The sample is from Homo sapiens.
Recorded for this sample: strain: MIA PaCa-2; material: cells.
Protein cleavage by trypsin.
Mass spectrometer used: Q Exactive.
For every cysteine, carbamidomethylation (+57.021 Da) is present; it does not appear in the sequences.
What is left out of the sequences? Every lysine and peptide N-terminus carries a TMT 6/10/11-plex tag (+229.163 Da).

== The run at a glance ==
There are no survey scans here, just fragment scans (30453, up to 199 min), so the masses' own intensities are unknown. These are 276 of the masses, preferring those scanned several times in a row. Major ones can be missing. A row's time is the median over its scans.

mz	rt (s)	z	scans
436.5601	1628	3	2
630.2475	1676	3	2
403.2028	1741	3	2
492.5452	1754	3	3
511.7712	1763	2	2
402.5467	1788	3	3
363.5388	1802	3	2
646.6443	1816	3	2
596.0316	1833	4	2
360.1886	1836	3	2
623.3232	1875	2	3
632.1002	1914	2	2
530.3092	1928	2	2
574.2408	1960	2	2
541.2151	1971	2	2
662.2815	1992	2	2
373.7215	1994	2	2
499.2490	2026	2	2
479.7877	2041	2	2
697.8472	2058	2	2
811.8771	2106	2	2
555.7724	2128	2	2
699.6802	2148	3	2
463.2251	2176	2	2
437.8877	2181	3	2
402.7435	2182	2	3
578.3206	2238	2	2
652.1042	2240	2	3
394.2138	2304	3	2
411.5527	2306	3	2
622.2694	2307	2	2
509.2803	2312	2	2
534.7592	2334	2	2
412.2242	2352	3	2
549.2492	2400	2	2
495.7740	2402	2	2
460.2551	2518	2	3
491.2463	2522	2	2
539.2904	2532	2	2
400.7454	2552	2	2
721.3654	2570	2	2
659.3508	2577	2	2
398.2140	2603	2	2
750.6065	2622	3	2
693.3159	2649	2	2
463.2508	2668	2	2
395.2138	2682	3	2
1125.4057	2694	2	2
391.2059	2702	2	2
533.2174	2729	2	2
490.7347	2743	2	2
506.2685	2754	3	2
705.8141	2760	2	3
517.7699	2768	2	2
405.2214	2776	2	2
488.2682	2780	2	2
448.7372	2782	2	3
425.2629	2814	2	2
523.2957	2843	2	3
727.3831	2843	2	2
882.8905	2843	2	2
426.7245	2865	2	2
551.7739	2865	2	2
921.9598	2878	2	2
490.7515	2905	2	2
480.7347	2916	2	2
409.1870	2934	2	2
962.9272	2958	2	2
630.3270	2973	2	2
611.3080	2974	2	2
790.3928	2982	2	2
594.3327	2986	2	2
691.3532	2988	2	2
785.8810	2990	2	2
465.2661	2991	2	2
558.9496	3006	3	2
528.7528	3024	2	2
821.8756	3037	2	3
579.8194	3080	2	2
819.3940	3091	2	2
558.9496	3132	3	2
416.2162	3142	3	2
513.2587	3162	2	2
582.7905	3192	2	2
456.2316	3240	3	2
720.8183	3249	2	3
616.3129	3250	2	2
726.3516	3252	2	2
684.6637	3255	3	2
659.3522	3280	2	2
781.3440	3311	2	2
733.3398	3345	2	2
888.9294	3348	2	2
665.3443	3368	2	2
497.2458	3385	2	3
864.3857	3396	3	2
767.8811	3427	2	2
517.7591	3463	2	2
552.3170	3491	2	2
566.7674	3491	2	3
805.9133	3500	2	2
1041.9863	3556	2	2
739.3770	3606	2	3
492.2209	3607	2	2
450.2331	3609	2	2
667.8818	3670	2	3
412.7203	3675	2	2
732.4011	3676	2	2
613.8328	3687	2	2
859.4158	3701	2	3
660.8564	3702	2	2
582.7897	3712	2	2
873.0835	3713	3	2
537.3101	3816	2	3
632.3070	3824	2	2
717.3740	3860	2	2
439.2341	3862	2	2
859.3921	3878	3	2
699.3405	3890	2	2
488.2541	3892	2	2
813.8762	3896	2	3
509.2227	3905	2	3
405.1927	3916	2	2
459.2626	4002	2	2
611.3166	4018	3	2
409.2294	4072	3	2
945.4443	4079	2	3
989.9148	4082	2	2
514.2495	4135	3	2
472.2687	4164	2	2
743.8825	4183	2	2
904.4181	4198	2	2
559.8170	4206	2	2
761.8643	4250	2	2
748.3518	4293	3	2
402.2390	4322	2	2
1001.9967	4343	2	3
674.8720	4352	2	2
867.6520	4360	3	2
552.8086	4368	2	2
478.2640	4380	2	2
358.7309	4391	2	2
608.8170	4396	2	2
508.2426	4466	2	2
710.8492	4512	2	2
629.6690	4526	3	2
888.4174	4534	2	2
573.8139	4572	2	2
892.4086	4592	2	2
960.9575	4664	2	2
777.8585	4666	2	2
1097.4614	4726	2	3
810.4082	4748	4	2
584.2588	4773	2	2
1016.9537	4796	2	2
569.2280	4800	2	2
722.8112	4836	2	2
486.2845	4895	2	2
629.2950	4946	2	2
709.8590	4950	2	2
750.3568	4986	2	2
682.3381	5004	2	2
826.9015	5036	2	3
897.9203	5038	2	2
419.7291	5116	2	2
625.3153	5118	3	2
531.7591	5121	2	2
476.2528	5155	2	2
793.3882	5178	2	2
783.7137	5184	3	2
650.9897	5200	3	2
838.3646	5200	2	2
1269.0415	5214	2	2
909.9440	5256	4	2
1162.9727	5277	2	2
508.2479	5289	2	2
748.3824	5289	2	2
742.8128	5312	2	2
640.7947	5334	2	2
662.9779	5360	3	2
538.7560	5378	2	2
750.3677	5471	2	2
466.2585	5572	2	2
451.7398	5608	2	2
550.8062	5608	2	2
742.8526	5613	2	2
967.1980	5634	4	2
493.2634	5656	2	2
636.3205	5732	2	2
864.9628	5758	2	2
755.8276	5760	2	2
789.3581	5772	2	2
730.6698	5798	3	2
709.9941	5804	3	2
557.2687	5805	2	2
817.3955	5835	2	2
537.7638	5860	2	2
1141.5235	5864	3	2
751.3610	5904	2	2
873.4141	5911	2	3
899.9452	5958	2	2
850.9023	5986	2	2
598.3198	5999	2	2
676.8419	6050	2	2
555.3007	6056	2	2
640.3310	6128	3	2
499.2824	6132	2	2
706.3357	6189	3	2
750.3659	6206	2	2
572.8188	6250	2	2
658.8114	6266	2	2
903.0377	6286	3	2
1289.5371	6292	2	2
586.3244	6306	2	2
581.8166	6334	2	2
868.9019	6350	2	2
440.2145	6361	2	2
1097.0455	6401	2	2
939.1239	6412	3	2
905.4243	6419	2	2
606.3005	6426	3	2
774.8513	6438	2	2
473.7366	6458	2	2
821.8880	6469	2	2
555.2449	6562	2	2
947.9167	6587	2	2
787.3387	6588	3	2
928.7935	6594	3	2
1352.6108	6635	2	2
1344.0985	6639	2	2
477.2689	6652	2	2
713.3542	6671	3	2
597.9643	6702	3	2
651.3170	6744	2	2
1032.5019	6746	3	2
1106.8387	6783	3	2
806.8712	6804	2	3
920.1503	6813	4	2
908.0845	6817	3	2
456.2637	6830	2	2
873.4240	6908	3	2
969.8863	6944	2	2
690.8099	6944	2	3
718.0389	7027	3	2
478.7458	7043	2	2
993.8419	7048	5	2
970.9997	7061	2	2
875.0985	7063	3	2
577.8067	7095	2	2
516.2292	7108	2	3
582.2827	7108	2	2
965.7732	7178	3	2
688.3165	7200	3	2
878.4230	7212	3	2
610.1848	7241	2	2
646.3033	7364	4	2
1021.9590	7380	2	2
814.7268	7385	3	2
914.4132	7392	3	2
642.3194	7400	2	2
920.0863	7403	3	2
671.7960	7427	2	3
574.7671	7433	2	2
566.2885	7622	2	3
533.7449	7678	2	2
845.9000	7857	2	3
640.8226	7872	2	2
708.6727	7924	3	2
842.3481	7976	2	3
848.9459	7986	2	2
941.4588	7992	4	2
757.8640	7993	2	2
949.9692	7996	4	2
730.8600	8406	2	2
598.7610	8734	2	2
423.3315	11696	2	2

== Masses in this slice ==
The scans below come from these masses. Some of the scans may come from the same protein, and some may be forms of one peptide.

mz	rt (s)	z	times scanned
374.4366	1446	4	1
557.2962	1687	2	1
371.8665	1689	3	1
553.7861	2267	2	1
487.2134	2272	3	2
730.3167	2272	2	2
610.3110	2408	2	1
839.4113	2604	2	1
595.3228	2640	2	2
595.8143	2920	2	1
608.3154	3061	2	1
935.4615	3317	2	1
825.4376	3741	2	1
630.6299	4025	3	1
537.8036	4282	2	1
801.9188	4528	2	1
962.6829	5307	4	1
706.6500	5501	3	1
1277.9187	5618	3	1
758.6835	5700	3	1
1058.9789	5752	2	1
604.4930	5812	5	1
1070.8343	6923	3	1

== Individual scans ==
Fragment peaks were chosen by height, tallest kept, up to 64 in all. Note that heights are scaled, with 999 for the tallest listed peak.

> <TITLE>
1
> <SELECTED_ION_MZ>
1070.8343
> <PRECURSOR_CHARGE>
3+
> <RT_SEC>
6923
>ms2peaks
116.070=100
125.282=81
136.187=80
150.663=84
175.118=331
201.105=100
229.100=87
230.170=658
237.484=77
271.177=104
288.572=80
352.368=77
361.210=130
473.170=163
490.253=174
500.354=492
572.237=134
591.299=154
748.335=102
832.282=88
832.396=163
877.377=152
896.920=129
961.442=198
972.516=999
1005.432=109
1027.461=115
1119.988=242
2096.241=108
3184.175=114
Fragment annotation:
* 175.118 = y1 +R
* 500.354 = y4 +VII
* 972.516 = y8
* 361.210 = b1 +M
* 490.253 = b2 +E
* 748.335 = b4 +EE
* 877.377 = b5 +E
* 1005.432 = b7 +GA
* 832.396 = b11^2
* 896.920 = b12^2 +E
* 961.442 = b13^2 +E
* 1119.988 = b16^2 +MAD
* 271.177 = y2-NH3
* 591.299 = a3
* 201.105 = int(PM-CO)
* 229.100 = int(PM)
* 473.170 = int(DPME)
* 572.237 = int(PMEDV)
* 230.170 = tag ion
Matches:
1. MEEEEGAKGEDEEMADPMEDVIIR (90%)

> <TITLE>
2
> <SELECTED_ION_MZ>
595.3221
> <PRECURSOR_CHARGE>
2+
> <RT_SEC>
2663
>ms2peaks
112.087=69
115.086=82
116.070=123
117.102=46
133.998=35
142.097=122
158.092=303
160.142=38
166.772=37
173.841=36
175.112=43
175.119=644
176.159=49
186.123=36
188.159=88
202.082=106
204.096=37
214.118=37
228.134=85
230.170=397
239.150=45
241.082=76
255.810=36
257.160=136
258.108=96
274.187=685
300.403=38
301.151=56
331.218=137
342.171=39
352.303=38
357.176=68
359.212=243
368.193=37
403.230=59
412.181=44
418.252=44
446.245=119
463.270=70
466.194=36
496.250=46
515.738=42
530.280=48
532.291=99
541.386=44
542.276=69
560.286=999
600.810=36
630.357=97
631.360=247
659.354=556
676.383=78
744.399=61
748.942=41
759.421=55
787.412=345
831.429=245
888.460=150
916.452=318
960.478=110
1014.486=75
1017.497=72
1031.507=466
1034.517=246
Fragment annotation:
* 175.119 = y1 +R
* 274.187 = y2 +V
* 403.230 = y3 +E
* 630.357 = y5 +VQ
* 744.399 = y6 +N
* 831.429 = y7 +S
* 359.212 = b1 +E
* 446.245 = b2 +S
* 560.286 = b3 +N
* 659.354 = b4 +V
* 787.412 = b5 +Q
* 916.452 = b6 +E
* 158.092 = y1-NH3
* 257.160 = y2-NH3
* 542.276 = b3-H2O
* 331.218 = a1
* 418.252 = a2
* 532.291 = a3
* 631.360 = a4
* 759.421 = a5
* 888.460 = a6
* 186.123 = int(NV-CO)
* 202.082 = int(SN)
* 214.118 = int(NV)
* 228.134 = int(VQ)
* 258.108 = int(QE)
* 301.151 = int(SNV)
* 357.176 = int(VQE)
* 112.087 = R-NH3 immonium
* 230.170 = tag ion
Matches:
1. ESNVQEVR (99%)

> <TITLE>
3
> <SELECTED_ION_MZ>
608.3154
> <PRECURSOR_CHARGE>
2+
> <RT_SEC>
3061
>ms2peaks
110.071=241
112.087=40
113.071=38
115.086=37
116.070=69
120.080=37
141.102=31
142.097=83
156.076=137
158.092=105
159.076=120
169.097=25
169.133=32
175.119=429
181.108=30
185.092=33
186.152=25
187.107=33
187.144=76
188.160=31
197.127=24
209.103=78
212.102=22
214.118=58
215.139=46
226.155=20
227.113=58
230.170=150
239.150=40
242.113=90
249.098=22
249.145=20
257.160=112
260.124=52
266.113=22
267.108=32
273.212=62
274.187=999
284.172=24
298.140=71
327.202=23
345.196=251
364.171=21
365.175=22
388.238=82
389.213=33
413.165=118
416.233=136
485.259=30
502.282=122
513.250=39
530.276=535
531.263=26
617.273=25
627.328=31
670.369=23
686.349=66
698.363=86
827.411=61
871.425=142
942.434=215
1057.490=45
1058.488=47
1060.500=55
Fragment annotation:
* 175.119 = y1 +R
* 274.187 = y2 +V
* 389.213 = y3 +D
* 686.349 = y6 +PAE
* 871.425 = y8 +AN
* 345.196 = b1 +D
* 416.233 = b2 +A
* 530.276 = b3 +N
* 627.328 = b4 +P
* 698.363 = b5 +A
* 827.411 = b6 +E
* 942.434 = b7 +D
* 158.092 = y1-NH3
* 257.160 = y2-NH3
* 513.250 = b3-NH3
* 388.238 = a2
* 502.282 = a3
* 670.369 = a5
* 141.102 = int(PA-CO)
* 169.097 = int(PA)
* 212.102 = int(NP)
* 298.140 = int(PAE)
* 413.165 = int(PAED)
* 112.087 = R-NH3 immonium
* 230.170 = tag ion
Matches:
1. DANPAEDVR (90%)

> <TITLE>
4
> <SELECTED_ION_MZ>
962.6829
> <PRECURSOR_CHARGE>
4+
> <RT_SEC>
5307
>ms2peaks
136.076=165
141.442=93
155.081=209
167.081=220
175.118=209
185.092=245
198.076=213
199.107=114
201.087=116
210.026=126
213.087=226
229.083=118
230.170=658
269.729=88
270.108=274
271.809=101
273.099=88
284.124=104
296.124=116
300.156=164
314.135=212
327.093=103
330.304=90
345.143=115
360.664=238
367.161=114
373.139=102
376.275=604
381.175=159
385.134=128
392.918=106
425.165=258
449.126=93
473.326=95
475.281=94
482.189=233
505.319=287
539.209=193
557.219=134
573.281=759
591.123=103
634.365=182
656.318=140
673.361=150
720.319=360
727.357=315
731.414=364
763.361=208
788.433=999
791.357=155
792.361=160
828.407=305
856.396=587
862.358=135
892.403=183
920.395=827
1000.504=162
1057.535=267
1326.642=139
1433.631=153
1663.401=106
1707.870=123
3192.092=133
Fragment annotation:
* 376.275 = y1 +K
* 505.319 = y2 +E
* 634.365 = y3 +E
* 731.414 = y4 +P
* 788.433 = y5 +G
* 1000.504 = y7 +PD
* 1057.535 = y8 +G
* 1326.642 = y11 +GPD
* 573.281 = b5
* 720.319 = b6 +M(ox)
* 791.357 = b7 +A
* 920.395 = b8 +E
* 656.318 = b6-CH4SO
* 727.357 = b7-CH4SO
* 856.396 = b8-CH4SO
* 763.361 = a7
* 892.403 = a8
* 270.108 = int(DGP)
* 284.124 = int(DAP)
* 296.124 = int(EPS-H2O)
* 300.156 = int(GEL)
* 314.135 = int(EPS)
* 367.161 = int(DGPP)
* 381.175 = int(DAPP)
* 385.134 = int(PDDG)
* 425.165 = int(PPDD)
* 482.189 = int(PPDDG)
* 539.209 = int(PDGPDG)
* 557.219 = int(PSEAGD)
* 230.170 = tag ion
Matches:
1. GGGGDM(ox)AEPSEAGDAPPDDGPPGELGPDGPDGPEEK (90%)

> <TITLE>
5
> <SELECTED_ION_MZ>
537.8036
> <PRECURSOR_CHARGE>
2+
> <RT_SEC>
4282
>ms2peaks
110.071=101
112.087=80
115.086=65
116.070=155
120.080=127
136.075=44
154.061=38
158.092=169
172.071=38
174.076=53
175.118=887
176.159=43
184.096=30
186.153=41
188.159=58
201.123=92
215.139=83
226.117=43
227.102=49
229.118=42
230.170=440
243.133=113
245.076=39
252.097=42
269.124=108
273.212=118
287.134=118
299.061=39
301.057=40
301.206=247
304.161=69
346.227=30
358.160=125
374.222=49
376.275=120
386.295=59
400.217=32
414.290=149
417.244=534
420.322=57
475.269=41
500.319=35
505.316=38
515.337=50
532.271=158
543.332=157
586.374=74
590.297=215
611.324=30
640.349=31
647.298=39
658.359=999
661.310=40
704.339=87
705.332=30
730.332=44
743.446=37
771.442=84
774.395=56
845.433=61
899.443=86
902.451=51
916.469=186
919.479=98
Fragment annotation:
* 175.118 = y1 +R
* 304.161 = y2 +E
* 417.244 = y3 +L
* 532.271 = y4 +D
* 661.310 = y5 +E
* 774.395 = y6 +L
* 301.206 = b1 +A
* 414.290 = b2 +L
* 543.332 = b3 +E
* 658.359 = b4 +D
* 771.442 = b5 +L
* 158.092 = y1-NH3
* 287.134 = y2-NH3
* 400.217 = y3-NH3
* 640.349 = b4-H2O
* 273.212 = a1
* 386.295 = a2
* 515.337 = a3
* 743.446 = a5
* 201.123 = int(DL-CO)
* 215.139 = int(LE-CO)
* 229.118 = int(DL)
* 243.133 = int(LE)
* 245.076 = int(ED)
* 358.160 = int(LED)
* 112.087 = R-NH3 immonium
* 230.170 = tag ion
Matches:
1. ALEDLER (65%)
2. ALEDIER (35%)

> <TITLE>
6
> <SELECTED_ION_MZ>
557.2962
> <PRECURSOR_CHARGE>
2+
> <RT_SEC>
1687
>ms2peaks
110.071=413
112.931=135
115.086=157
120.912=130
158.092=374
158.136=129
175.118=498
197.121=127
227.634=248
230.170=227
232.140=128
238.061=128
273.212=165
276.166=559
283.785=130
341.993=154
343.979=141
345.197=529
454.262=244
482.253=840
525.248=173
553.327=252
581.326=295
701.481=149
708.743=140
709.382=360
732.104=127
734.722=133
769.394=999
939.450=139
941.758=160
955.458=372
Fragment annotation:
* 175.118 = y1 +R
* 276.166 = y2 +T
* 769.394 = y6
* 345.197 = b1 +D
* 482.253 = b2 +H
* 581.326 = b3 +V
* 709.382 = b4 +Q
* 158.092 = y1-NH3
* 454.262 = a2
* 553.327 = a3
* 110.071 = H immonium
* 230.170 = tag ion
Matches:
1. DHVQETR (95%)

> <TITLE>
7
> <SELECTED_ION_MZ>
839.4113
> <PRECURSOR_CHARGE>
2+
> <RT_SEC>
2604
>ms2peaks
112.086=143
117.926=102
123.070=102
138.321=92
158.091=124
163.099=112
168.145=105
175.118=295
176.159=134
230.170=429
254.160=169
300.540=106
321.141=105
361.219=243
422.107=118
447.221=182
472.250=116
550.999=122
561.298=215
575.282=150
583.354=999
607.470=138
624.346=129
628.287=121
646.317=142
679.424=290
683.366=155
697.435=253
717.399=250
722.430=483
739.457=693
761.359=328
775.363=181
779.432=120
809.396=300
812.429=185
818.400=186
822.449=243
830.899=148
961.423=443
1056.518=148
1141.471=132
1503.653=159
Fragment annotation:
* 175.118 = y1 +R
* 361.219 = y3 +VS
* 561.298 = y5 +AE
* 717.399 = y6 +R
* 447.221 = b2 +GC
* 575.282 = b3 +Q
* 646.317 = b4 +A
* 775.363 = b5 +E
* 961.423 = b7 +AD
* 158.091 = y1-NH3
* 472.250 = y4-H2O
* 830.899 = precursor-NH3^2
* 112.086 = R-NH3 immonium
* 230.170 = tag ion
Matches:
1. GCQAEADRAEVSR (99%)

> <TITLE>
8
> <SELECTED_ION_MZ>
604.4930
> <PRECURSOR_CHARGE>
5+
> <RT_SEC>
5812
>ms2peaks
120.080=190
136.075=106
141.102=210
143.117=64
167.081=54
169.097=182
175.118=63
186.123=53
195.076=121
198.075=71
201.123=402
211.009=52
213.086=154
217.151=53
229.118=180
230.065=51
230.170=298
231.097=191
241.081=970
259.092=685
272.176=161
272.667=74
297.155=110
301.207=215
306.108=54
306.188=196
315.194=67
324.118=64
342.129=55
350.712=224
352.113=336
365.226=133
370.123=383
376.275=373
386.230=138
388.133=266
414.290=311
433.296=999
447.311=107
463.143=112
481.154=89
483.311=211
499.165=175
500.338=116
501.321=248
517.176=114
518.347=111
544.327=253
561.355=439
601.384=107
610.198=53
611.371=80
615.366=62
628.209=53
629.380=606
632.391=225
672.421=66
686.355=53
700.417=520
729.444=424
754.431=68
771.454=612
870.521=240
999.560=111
Fragment annotation:
* 376.275 = y1 +K
* 433.296 = y2 +G
* 217.151 = y2^2
* 561.355 = y3 +Q
* 632.391 = y4 +A
* 729.444 = y5 +P
* 365.226 = y5^2
* 301.207 = b1 +A
* 414.290 = b2 +L
* 501.321 = b3 +S
* 629.380 = b4 +Q
* 700.417 = b5 +A
* 771.454 = b6 +A
* 870.521 = b7 +V
* 999.560 = b8 +E
* 544.327 = y3-NH3
* 272.667 = y3-NH3^2
* 615.366 = y4-NH3
* 483.311 = b3-H2O
* 611.371 = b4-H2O
* 754.431 = b6-NH3
* 601.384 = a4
* 672.421 = a5
* 141.102 = int(PA-CO)
* 169.097 = int(PA)
* 201.123 = int(LS)
* 229.118 = int(VE)
* 231.097 = int(EE-CO)
* 241.081 = int(EE-H2O)
* 259.092 = int(EE)
* 297.155 = int(PAQ)
* 370.123 = int(EEE-H2O)
* 388.133 = int(EEE)
* 517.176 = int(EEEE)
* 230.170 = tag ion
Matches:
1. ALSQAAVEEEEEEEEEEEPAQGK (99%)

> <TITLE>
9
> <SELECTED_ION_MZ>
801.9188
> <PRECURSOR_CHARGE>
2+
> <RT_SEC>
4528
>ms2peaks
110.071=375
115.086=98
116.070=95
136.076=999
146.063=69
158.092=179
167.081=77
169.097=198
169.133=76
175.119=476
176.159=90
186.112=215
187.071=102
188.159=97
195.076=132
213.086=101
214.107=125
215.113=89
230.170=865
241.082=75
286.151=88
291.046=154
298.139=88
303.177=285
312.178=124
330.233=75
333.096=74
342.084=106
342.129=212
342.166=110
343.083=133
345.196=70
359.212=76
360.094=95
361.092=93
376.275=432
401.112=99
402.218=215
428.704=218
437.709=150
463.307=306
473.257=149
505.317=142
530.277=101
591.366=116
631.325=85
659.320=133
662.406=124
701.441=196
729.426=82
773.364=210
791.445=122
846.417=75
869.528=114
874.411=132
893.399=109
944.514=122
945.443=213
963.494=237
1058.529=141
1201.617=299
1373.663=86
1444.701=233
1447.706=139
Fragment annotation:
* 175.119 = y1 +R
* 303.177 = y3 +AG
* 729.426 = y7
* 944.514 = y9 +NT
* 1201.617 = y12 +AGE
* 402.218 = b2 +GD
* 473.257 = b3 +A
* 530.277 = b4 +G
* 659.320 = b5 +E
* 773.364 = b6 +N
* 874.411 = b7 +T
* 945.443 = b8 +A
* 1058.529 = b9 +L
* 158.092 = y1-NH3
* 215.113 = y2-NH3
* 286.151 = y3-NH3
* 631.325 = a5
* 846.417 = a7
* 230.170 = tag ion
Matches:
1. GDAGENTALLEAGR (99%)

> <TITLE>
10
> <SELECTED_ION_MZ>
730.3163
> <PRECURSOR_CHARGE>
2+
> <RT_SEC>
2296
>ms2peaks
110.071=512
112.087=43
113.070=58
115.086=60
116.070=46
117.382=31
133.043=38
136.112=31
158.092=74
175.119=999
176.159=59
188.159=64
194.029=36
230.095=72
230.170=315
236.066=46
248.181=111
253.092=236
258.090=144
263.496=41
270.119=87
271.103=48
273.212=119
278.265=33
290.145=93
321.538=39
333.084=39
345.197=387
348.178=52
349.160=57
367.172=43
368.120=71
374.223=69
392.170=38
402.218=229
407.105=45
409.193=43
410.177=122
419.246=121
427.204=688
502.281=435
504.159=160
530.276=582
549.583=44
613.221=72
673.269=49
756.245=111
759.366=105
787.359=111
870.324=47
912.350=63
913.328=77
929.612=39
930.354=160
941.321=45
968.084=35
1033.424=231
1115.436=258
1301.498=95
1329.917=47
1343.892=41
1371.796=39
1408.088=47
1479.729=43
Fragment annotation:
* 175.119 = y1 +R
* 290.145 = y2 +D
* 427.204 = y3 +H
* 673.269 = y5 +MD
* 930.354 = y7 +PC
* 1115.436 = y9 +GQ
* 345.197 = b1 +D
* 402.218 = b2 +G
* 530.276 = b3 +Q
* 787.359 = b5 +PC
* 1033.424 = b7 +MD
* 158.092 = y1-NH3
* 409.193 = y3-H2O
* 410.177 = y3-NH3
* 912.350 = y7-H2O
* 913.328 = y7-NH3
* 374.223 = a2
* 502.281 = a3
* 759.366 = a5
* 230.095 = int(PC-CO)
* 253.092 = int(DH)
* 258.090 = int(PC)
* 368.120 = int(DHD)
* 407.105 = int(CMD)
* 504.159 = int(PCMD)
* 756.245 = int(PCMDHD)
* 110.071 = H immonium
* 112.087 = R-NH3 immonium
* 133.043 = C(cam) immonium
* 230.170 = tag ion
Matches:
1. DGQPCMDHDR (99%)

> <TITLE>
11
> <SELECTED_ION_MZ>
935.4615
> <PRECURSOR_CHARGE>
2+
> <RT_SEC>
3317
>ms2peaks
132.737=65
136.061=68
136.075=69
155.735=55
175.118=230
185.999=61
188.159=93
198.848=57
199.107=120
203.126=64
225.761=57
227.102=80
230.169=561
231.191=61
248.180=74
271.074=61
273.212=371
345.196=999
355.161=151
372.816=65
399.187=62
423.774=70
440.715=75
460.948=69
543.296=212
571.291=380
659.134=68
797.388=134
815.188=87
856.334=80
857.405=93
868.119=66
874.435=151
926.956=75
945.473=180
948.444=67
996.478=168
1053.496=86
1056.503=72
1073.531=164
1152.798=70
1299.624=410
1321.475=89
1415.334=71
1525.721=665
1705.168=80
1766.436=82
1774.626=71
Fragment annotation:
* 175.118 = y1 +R
* 874.435 = y9
* 945.473 = y10 +A
* 1073.531 = y11 +Q
* 1299.624 = y13 +PE
* 1525.721 = y15 +PE
* 345.196 = b1 +D
* 571.291 = b3 +PE
* 797.388 = b5 +PE
* 996.478 = b7 +QA
* 1053.496 = b8 +G
* 857.405 = y9-NH3
* 1056.503 = y11-NH3
* 543.296 = a3
* 199.107 = int(PE-CO)
* 227.102 = int(PE)
* 355.161 = int(PEQ)
* 230.169 = tag ion
Matches:
1. DPEPEQAGPSSGVTNR (90%)

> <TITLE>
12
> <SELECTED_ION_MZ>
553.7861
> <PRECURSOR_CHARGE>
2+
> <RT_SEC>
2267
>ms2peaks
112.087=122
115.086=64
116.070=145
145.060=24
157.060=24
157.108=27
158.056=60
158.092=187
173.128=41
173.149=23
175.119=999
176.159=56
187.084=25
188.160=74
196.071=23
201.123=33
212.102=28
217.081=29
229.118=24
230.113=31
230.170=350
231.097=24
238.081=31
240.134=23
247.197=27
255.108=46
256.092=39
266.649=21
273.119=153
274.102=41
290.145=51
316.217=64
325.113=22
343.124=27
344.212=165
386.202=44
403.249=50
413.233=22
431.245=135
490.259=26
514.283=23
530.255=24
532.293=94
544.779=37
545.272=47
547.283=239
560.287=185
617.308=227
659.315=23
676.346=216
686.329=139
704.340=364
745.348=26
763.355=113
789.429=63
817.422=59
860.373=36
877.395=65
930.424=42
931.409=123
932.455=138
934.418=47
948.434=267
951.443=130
Fragment annotation:
* 175.119 = y1 +R
* 290.145 = y2 +D
* 490.259 = y4 +SL
* 547.283 = y5 +G
* 763.355 = y7 +SE
* 344.212 = b1 +N
* 431.245 = b2 +S
* 560.287 = b3 +E
* 617.308 = b4 +G
* 704.340 = b5 +S
* 817.422 = b6 +L
* 932.455 = b7 +D
* 157.108 = y1-H2O
* 158.092 = y1-NH3
* 273.119 = y2-NH3
* 386.202 = y3-NH3
* 530.255 = y5-NH3
* 745.348 = y7-H2O
* 413.233 = b2-H2O
* 686.329 = b5-H2O
* 316.217 = a1
* 403.249 = a2
* 532.293 = a3
* 676.346 = a5
* 789.429 = a6
* 544.779 = precursor-H2O^2
* 545.272 = precursor-NH3^2
* 145.060 = int(GS)
* 173.128 = int(SL-CO)
* 201.123 = int(SL)
* 217.081 = int(SE)
* 229.118 = int(LD)
* 256.092 = int(SEG-H2O)
* 274.102 = int(SEG)
* 112.087 = R-NH3 immonium
* 230.170 = tag ion
Matches:
1. NSEGSLDR (99%)

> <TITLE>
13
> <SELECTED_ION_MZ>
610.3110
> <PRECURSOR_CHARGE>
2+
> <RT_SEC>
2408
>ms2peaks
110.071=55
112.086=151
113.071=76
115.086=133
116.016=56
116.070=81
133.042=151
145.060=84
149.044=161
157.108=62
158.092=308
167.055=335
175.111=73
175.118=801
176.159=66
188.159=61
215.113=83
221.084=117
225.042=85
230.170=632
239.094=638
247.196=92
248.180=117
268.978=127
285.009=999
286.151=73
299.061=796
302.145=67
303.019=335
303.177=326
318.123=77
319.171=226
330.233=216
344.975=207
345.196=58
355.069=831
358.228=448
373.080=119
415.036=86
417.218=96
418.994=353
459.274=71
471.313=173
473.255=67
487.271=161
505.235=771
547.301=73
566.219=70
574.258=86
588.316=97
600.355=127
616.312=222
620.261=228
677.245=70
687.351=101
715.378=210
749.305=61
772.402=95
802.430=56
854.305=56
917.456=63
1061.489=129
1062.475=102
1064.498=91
Fragment annotation:
* 175.118 = y1 +R
* 319.171 = y3 +SG
* 505.235 = y5 +GE
* 620.261 = y6 +N(deam)
* 749.305 = y7 +E
* 358.228 = b1 +Q
* 471.313 = b2 +I
* 600.355 = b3 +E
* 715.378 = b4 +N(deam)
* 772.402 = b5 +G
* 157.108 = y1-H2O
* 158.092 = y1-NH3
* 215.113 = y2-NH3
* 302.145 = y3-NH3
* 330.233 = a1
* 112.086 = R-NH3 immonium
* 230.170 = tag ion
Matches:
1. QIEN(deam)GESGR (99%)

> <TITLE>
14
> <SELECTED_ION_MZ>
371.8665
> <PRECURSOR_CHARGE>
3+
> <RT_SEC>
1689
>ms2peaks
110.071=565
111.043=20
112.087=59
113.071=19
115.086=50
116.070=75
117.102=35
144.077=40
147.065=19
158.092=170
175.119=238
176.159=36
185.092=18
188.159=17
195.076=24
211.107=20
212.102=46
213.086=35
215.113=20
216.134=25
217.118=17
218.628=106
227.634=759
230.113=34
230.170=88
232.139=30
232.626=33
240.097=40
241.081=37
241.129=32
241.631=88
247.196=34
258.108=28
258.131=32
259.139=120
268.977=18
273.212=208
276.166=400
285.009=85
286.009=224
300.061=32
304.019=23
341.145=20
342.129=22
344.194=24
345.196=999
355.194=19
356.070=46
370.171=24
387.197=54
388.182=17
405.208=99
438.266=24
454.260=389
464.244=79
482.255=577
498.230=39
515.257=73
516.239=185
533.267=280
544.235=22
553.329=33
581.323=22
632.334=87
The same neutral mass as scan 6, in a different charge state and at about the same time. Shared peaks include scan 6's b1, b2, b3, y1 and y2.
Fragment annotation:
* 175.119 = y1 +R
* 276.166 = y2 +T
* 405.208 = y3 +E
* 533.267 = y4 +Q
* 632.334 = y5 +V
* 345.196 = b1 +D
* 482.255 = b2 +H
* 241.631 = b2^2
* 581.323 = b3 +V
* 355.194 = b4^2 +Q
* 158.092 = y1-NH3
* 259.139 = y2-NH3
* 387.197 = y3-H2O
* 388.182 = y3-NH3
* 515.257 = y4-H2O
* 516.239 = y4-NH3
* 258.131 = y4-H2O^2
* 464.244 = b2-H2O
* 232.626 = b2-H2O^2
* 454.260 = a2
* 553.329 = a3
* 230.113 = int(QE-CO)
* 240.097 = int(QE-H2O)
* 258.108 = int(QE)
* 110.071 = H immonium
* 112.087 = R-NH3 immonium
* 230.170 = tag ion
Matches:
1. DHVQETR (99%)

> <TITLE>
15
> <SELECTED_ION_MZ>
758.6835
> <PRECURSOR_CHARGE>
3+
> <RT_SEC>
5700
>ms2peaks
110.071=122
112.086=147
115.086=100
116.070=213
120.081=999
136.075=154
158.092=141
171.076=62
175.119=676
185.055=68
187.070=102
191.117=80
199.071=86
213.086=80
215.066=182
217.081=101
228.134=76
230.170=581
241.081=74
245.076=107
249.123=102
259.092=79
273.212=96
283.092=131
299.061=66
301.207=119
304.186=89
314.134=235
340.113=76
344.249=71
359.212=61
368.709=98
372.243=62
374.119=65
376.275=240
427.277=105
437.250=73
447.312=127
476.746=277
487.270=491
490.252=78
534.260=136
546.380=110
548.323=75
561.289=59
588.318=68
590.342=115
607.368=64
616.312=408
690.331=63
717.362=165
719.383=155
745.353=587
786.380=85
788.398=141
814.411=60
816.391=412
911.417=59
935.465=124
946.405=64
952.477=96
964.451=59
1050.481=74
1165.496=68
Fragment annotation:
* 175.119 = y1 +R
* 607.368 = y4 +YIR
* 304.186 = y4^2
* 368.709 = y5^2 +E
* 952.477 = y7 +SE
* 476.746 = y7^2
* 534.260 = y8^2 +N(deam)
* 301.207 = b1 +A
* 372.243 = b2 +A
* 487.270 = b3 +D
* 616.312 = b4 +E
* 745.353 = b5 +E
* 816.391 = b6 +A
* 158.092 = y1-NH3
* 427.277 = y3-NH3
* 590.342 = y4-NH3
* 719.383 = y5-NH3
* 935.465 = y7-NH3
* 273.212 = a1
* 344.249 = a2
* 588.318 = a4
* 717.362 = a5
* 788.398 = a6
* 187.070 = int(AD)
* 199.071 = int(SE-H2O)
* 217.081 = int(SE)
* 241.081 = int(EE-H2O)
* 245.076 = int(DE)
* 259.092 = int(EE)
* 374.119 = int(DEE)
* 112.086 = R-NH3 immonium
* 120.081 = F immonium
* 136.075 = Y immonium
* 230.170 = tag ion
Matches:
1. AADEEAFEDN(deam)SEEYIRR (99%)

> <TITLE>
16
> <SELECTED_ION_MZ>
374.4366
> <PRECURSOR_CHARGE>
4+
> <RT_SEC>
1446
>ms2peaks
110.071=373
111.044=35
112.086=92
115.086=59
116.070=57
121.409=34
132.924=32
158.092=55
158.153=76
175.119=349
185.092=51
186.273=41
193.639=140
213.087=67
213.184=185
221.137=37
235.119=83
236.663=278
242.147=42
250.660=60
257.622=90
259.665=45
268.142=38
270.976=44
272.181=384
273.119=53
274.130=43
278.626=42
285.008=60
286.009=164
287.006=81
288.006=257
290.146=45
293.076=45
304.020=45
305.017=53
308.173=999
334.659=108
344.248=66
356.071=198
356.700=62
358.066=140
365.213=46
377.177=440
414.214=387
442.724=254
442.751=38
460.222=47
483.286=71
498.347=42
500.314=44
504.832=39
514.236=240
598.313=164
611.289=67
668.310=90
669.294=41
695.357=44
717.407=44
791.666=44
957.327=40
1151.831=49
Fragment annotation:
* 175.119 = y1 +R
* 290.146 = y2 +D
* 377.177 = y3 +S
* 514.236 = y4 +H
* 257.622 = y4^2
* 611.289 = y5 +P
* 668.310 = y6 +G
* 334.659 = y6^2
* 193.639 = b1^2 +R
* 500.314 = b2 +N
* 250.660 = b2^2
* 308.173 = b3^2 +D
* 356.700 = b4^2 +P
* 414.214 = b5^2 +D
* 442.724 = b6^2 +G
* 158.092 = y1-NH3
* 273.119 = y2-NH3
* 483.286 = b2-NH3
* 242.147 = b2-NH3^2
* 598.313 = b3-NH3
* 185.092 = int(DP-CO)
* 213.087 = int(DP)
* 235.119 = int(PH)
* 110.071 = H immonium
* 112.086 = R-NH3 immonium
Matches:
1. RNDPDGPHSDR (99%)

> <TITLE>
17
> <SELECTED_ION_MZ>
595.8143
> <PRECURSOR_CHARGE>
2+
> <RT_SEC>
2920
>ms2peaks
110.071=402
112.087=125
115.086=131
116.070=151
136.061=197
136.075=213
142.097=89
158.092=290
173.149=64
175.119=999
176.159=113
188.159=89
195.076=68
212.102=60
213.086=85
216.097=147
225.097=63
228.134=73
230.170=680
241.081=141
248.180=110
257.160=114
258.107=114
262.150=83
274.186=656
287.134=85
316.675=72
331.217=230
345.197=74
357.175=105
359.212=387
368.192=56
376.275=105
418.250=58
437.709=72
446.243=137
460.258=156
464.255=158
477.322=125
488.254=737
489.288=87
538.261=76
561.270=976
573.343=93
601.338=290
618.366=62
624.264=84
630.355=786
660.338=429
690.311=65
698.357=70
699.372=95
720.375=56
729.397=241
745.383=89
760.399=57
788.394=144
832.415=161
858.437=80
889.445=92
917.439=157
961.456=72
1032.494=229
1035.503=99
Against scan 2, the neutral mass is about 0.98 Da heavier. Recurring here: scan 2's b1, b2, y1, y2 and y5. Shifted by that mass: scan 2's b3 to 561.270, b4 to 660.338, b5 to 788.394, b6 to 917.439, y6 to 745.383.
Fragment annotation:
* 175.119 = y1 +R
* 274.186 = y2 +V
* 630.355 = y5 +VQE
* 745.383 = y6 +N(deam)
* 832.415 = y7 +S
* 359.212 = b1 +E
* 446.243 = b2 +S
* 561.270 = b3 +N(deam)
* 660.338 = b4 +V
* 788.394 = b5 +Q
* 917.439 = b6 +E
* 158.092 = y1-NH3
* 257.160 = y2-NH3
* 331.217 = a1
* 418.250 = a2
* 760.399 = a5
* 889.445 = a6
* 228.134 = int(VQ)
* 258.107 = int(QE)
* 357.175 = int(VQE)
* 112.087 = R-NH3 immonium
* 230.170 = tag ion
Matches:
1. ESN(deam)VQEVR (99%)

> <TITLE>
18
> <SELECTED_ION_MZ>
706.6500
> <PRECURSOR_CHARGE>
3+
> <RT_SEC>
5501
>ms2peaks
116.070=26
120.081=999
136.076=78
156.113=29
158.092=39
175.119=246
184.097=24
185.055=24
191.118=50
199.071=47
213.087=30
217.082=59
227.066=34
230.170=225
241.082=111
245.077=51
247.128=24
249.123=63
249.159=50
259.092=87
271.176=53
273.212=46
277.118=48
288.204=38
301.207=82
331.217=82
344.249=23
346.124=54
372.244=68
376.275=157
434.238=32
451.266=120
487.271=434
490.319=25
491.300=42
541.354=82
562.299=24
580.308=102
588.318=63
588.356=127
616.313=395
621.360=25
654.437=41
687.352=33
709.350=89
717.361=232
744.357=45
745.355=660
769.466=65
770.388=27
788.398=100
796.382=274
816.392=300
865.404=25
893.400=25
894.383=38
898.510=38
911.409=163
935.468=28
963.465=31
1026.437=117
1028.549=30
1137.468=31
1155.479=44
Relative to scan 15, the neutral mass is about 156.10 Da lighter. Recurring here: scan 15's b1, b2, b3, b4, b5, b6 and y1. Shifted by that mass: scan 15's y4 to 451.266 (y3 here), y7 to 796.382 (y6 here).
Fragment annotation:
* 175.119 = y1 +R
* 288.204 = y2 +I
* 451.266 = y3 +Y
* 580.308 = y4 +E
* 709.350 = y5 +E
* 796.382 = y6 +S
* 911.409 = y7 +N(deam)
* 1026.437 = y8 +D
* 1155.479 = y9 +E
* 301.207 = b1 +A
* 372.244 = b2 +A
* 487.271 = b3 +D
* 616.313 = b4 +E
* 745.355 = b5 +E
* 816.392 = b6 +A
* 963.465 = b7 +F
* 158.092 = y1-NH3
* 271.176 = y2-NH3
* 434.238 = y3-NH3
* 562.299 = y4-H2O
* 893.400 = y7-H2O
* 894.383 = y7-NH3
* 1137.468 = y9-H2O
* 273.212 = a1
* 344.249 = a2
* 588.318 = a4
* 717.361 = a5
* 788.398 = a6
* 935.468 = a7
* 199.071 = int(SE-H2O)
* 217.082 = int(SE)
* 227.066 = int(DE-H2O)
* 241.082 = int(EE-H2O)
* 245.077 = int(DE)
* 249.123 = int(FE-CO)
* 259.092 = int(EE)
* 277.118 = int(FE)
* 346.124 = int(SEE)
* 120.081 = F immonium
* 136.076 = Y immonium
* 230.170 = tag ion
Matches:
1. AADEEAFEDN(deam)SEEYIR (99%)

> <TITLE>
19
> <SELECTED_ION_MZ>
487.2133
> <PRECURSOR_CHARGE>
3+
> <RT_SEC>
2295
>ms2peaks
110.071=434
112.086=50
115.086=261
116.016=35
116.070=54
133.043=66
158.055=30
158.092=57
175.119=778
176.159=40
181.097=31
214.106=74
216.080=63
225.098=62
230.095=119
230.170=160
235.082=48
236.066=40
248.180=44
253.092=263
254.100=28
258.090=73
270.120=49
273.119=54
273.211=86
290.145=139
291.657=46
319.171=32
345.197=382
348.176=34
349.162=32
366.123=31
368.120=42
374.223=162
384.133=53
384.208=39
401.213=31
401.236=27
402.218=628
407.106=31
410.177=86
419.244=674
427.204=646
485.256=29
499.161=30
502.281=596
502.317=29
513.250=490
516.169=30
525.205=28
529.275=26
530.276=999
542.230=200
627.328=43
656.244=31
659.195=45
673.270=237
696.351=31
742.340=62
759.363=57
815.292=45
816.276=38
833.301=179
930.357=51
Same neutral mass as scan 10, at another charge and at about the same time. The peaks in common include that scan's b1, b2, b3, y1, y2, y3, y5 and y7.
Fragment annotation:
* 175.119 = y1 +R
* 290.145 = y2 +D
* 427.204 = y3 +H
* 214.106 = y3^2
* 542.230 = y4 +D
* 673.270 = y5 +M
* 833.301 = y6 +C
* 930.357 = y7 +P
* 345.197 = b1 +D
* 402.218 = b2 +G
* 530.276 = b3 +Q
* 627.328 = b4 +P
* 158.092 = y1-NH3
* 273.119 = y2-NH3
* 410.177 = y3-NH3
* 525.205 = y4-NH3
* 656.244 = y5-NH3
* 815.292 = y6-H2O
* 816.276 = y6-NH3
* 384.208 = b2-H2O
* 513.250 = b3-NH3
* 374.223 = a2
* 502.281 = a3
* 225.098 = int(DH-CO)
* 230.095 = int(PC-CO)
* 253.092 = int(DH)
* 258.090 = int(PC)
* 368.120 = int(DHD)
* 384.133 = int(MDH)
* 407.106 = int(CMD)
* 499.161 = int(MDHD)
* 110.071 = H immonium
* 112.086 = R-NH3 immonium
* 133.043 = C(cam) immonium
* 230.170 = tag ion
Matches:
1. DGQPCMDHDR (99%)

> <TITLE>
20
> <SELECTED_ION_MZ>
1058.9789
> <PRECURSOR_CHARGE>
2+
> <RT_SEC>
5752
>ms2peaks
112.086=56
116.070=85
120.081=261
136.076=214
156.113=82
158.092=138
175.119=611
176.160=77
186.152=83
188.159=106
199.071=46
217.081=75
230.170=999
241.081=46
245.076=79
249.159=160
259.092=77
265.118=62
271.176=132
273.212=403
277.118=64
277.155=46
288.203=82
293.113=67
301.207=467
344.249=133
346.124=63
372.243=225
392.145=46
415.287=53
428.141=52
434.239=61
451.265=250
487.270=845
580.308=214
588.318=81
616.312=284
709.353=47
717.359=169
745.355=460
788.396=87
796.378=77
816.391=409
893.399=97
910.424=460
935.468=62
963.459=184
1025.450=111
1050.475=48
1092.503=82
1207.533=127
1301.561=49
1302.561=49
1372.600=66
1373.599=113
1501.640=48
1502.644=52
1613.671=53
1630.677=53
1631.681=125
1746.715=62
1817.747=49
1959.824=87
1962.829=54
Compared with scan 18, this peptide measures about 0.98 Da lighter. Recurring here: that scan's b6, b7, y1, y2, y3, y4, y5 and y6. Moved by the same mass: that scan's y7 to 910.424, y8 to 1025.450.
Fragment annotation:
* 175.119 = y1 +R
* 288.203 = y2 +I
* 451.265 = y3 +Y
* 580.308 = y4 +E
* 709.353 = y5 +E
* 796.378 = y6 +S
* 910.424 = y7 +N
* 1025.450 = y8 +D
* 1301.561 = y10 +FE
* 1372.600 = y11 +A
* 1501.640 = y12 +E
* 1630.677 = y13 +E
* 301.207 = b1 +A
* 372.243 = b2 +A
* 487.270 = b3 +D
* 616.312 = b4 +E
* 745.355 = b5 +E
* 816.391 = b6 +A
* 963.459 = b7 +F
* 1092.503 = b8 +E
* 1207.533 = b9 +D
* 158.092 = y1-NH3
* 271.176 = y2-NH3
* 434.239 = y3-NH3
* 893.399 = y7-NH3
* 1613.671 = y13-NH3
* 273.212 = a1
* 344.249 = a2
* 588.318 = a4
* 717.359 = a5
* 788.396 = a6
* 935.468 = a7
* 199.071 = int(SE-H2O)
* 217.081 = int(SE)
* 241.081 = int(EE-H2O)
* 245.076 = int(DE)
* 249.159 = int(YI-CO)
* 259.092 = int(EE)
* 265.118 = int(EY-CO)
* 277.118 = int(FE)
* 277.155 = int(YI)
* 293.113 = int(EY)
* 346.124 = int(SEE)
* 392.145 = int(FED)
* 112.086 = R-NH3 immonium
* 120.081 = F immonium
* 136.076 = Y immonium
* 230.170 = tag ion
* 1302.561 = y10+i
* 1502.644 = y12+i
Matches:
1. AADEEAFEDNSEEYIR (99%)

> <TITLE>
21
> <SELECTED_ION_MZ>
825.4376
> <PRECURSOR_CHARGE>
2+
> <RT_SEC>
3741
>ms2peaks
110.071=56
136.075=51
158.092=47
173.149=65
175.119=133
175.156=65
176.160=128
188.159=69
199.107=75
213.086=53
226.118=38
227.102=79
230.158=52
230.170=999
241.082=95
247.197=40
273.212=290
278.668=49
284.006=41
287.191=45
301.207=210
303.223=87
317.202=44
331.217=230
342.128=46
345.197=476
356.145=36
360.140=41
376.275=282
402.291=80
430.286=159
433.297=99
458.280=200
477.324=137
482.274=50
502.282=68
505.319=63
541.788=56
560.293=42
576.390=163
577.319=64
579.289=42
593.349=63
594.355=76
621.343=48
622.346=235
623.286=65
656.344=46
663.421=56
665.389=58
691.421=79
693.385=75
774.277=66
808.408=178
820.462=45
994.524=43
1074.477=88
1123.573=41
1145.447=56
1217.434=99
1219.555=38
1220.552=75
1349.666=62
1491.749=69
Fragment annotation:
* 376.275 = y1 +K
* 477.324 = y2 +T
* 576.390 = y3 +V
* 691.421 = y4 +D
* 820.462 = y5 +E
* 994.524 = y7 +SS
* 1123.573 = y8 +E
* 1349.666 = y10 +PE
* 301.207 = b1 +A
* 656.344 = b4 +PEE
* 1074.477 = b8
* 273.212 = a1
* 356.145 = int(PEE)
* 230.170 = tag ion
Matches:
1. APEESSEDVTK (99%)

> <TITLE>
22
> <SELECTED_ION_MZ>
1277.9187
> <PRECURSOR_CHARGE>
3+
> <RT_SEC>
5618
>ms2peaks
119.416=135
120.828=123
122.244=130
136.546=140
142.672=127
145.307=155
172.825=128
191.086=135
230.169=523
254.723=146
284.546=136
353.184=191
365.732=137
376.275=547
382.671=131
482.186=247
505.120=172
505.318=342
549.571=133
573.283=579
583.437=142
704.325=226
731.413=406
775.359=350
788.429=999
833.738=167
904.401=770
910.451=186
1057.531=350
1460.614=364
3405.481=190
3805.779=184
Relative to scan 4, this peptide measures about 15.97 Da lighter. Shared peaks include scan 4's b5, y1, y2, y4, y5 and y8.
Fragment annotation:
* 376.275 = y1 +K
* 505.318 = y2 +E
* 731.413 = y4 +PE
* 788.429 = y5 +G
* 1057.531 = y8 +GPD
* 910.451 = y16^2
* 573.283 = b5
* 704.325 = b6 +M
* 775.359 = b7 +A
* 904.401 = b8 +E
* 1460.614 = b14
* 482.186 = int(PPDDG)
* 230.169 = tag ion
Matches:
1. GGGGDMAEPSEAGDAPPDDGPPGELGPDGPDGPEEK (90%)

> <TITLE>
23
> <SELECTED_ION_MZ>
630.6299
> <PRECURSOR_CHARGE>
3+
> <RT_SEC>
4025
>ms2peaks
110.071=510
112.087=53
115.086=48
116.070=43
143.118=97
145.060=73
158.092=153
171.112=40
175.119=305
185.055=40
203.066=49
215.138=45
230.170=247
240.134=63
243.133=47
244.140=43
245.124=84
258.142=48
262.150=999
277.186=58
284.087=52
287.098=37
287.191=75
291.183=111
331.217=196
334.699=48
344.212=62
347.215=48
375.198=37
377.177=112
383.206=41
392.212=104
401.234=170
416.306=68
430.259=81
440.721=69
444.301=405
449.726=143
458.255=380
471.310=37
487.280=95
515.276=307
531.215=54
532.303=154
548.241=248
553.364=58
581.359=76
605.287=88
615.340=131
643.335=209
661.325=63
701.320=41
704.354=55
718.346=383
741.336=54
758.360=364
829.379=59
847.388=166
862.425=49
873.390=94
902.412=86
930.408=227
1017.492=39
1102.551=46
Fragment annotation:
* 175.119 = y1 +R
* 262.150 = y2 +S
* 377.177 = y3 +D
* 548.241 = y5 +GN
* 661.325 = y6 +L
* 718.346 = y7 +G
* 847.388 = y8 +E
* 1017.492 = y10 +GL
* 287.191 = b1 +G
* 344.212 = b2 +G
* 401.234 = b3 +G
* 458.255 = b4 +G
* 515.276 = b5 +G
* 643.335 = b6 +Q
* 758.360 = b7 +D
* 873.390 = b8 +N(deam)
* 930.408 = b9 +G
* 158.092 = y1-NH3
* 244.140 = y2-H2O
* 245.124 = y2-NH3
* 531.215 = y5-NH3
* 701.320 = y7-NH3
* 829.379 = y8-H2O
* 741.336 = b7-NH3
* 430.259 = a4
* 487.280 = a5
* 615.340 = a6
* 902.412 = a9
* 143.118 = int(GL-CO)
* 171.112 = int(GL)
* 185.055 = int(DS-H2O)
* 203.066 = int(DS)
* 215.138 = int(LE-CO)
* 243.133 = int(LE)
* 287.098 = int(GND)
* 112.087 = R-NH3 immonium
* 230.170 = tag ion
Matches:
1. GGGGGQDN(deam)GLEGLGNDSR (99%)

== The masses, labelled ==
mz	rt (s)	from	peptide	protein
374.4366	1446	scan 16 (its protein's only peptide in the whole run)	RNDPDGPHSDR	DPP8 (rests on one peptide)
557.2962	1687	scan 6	DHVQETR	RRP12
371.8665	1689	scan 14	DHVQETR	RRP12
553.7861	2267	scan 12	NSEGSLDR	USP11
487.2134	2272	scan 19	DGQPCMDHDR	LARS1
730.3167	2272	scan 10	DGQPCMDHDR	LARS1
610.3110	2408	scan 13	QIEN(deam)GESGR	USP11
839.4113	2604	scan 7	GCQAEADRAEVSR	RRP12
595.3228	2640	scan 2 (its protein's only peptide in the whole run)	ESNVQEVR	PPP2CA (or a close relative) (rests on one peptide)
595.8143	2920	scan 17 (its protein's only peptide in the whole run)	ESN(deam)VQEVR	PPP2CA (or a close relative) (rests on one peptide)
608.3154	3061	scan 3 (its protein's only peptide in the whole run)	DANPAEDVR	TRMT5 (rests on one peptide)
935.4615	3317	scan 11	DPEPEQAGPSSGVTNR	USP11
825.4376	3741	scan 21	APEESSEDVTK	DCAF6
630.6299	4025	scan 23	GGGGGQDN(deam)GLEGLGNDSR	SNRNP70
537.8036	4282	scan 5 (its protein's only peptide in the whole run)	ALEDLER (I or L uncertain)	KLC4 (or a close relative) (rests on one peptide)
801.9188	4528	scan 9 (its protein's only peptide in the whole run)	GDAGENTALLEAGR	RNF149 (rests on one peptide)
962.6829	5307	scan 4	GGGGDM(ox)AEPSEAGDAPPDDGPPGELGPDGPDGPEEK	SNRNP70
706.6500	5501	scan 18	AADEEAFEDN(deam)SEEYIR	CSE1L
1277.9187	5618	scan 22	GGGGDMAEPSEAGDAPPDDGPPGELGPDGPDGPEEK	SNRNP70
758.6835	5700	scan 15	AADEEAFEDN(deam)SEEYIRR	CSE1L
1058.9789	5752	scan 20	AADEEAFEDNSEEYIR	CSE1L
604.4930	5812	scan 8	ALSQAAVEEEEEEEEEEEPAQGK	RRP12
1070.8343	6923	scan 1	MEEEEGAKGEDEEMADPMEDVIIR	RRP12

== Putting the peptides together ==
- Scans 1, 6, 7, 8 and 14: 4 peptides of RRP12-like protein (RRP12, Q5JTH9). These scans cover residues 575-581, 672-684, 1047-1069 and 1165-1188 of its 1297 residues.
- Scans 4, 22 and 23: 2 peptides of U1 small nuclear ribonucleoprotein 70 kDa (SNRNP70, P08621). These scans cover residues 311-346 and 394-411 of its 437 residues.
- Scans 11, 12 and 13: 3 peptides of Ubiquitin carboxyl-terminal hydrolase 11 (USP11, P51784). These scans cover residues 84-92, 246-253 and 678-693 of its 963 residues.
- Scans 15, 18 and 20: 2 peptides of Exportin-2 (CSE1L, P55060). These scans cover residues 356-372 of its 971 residues.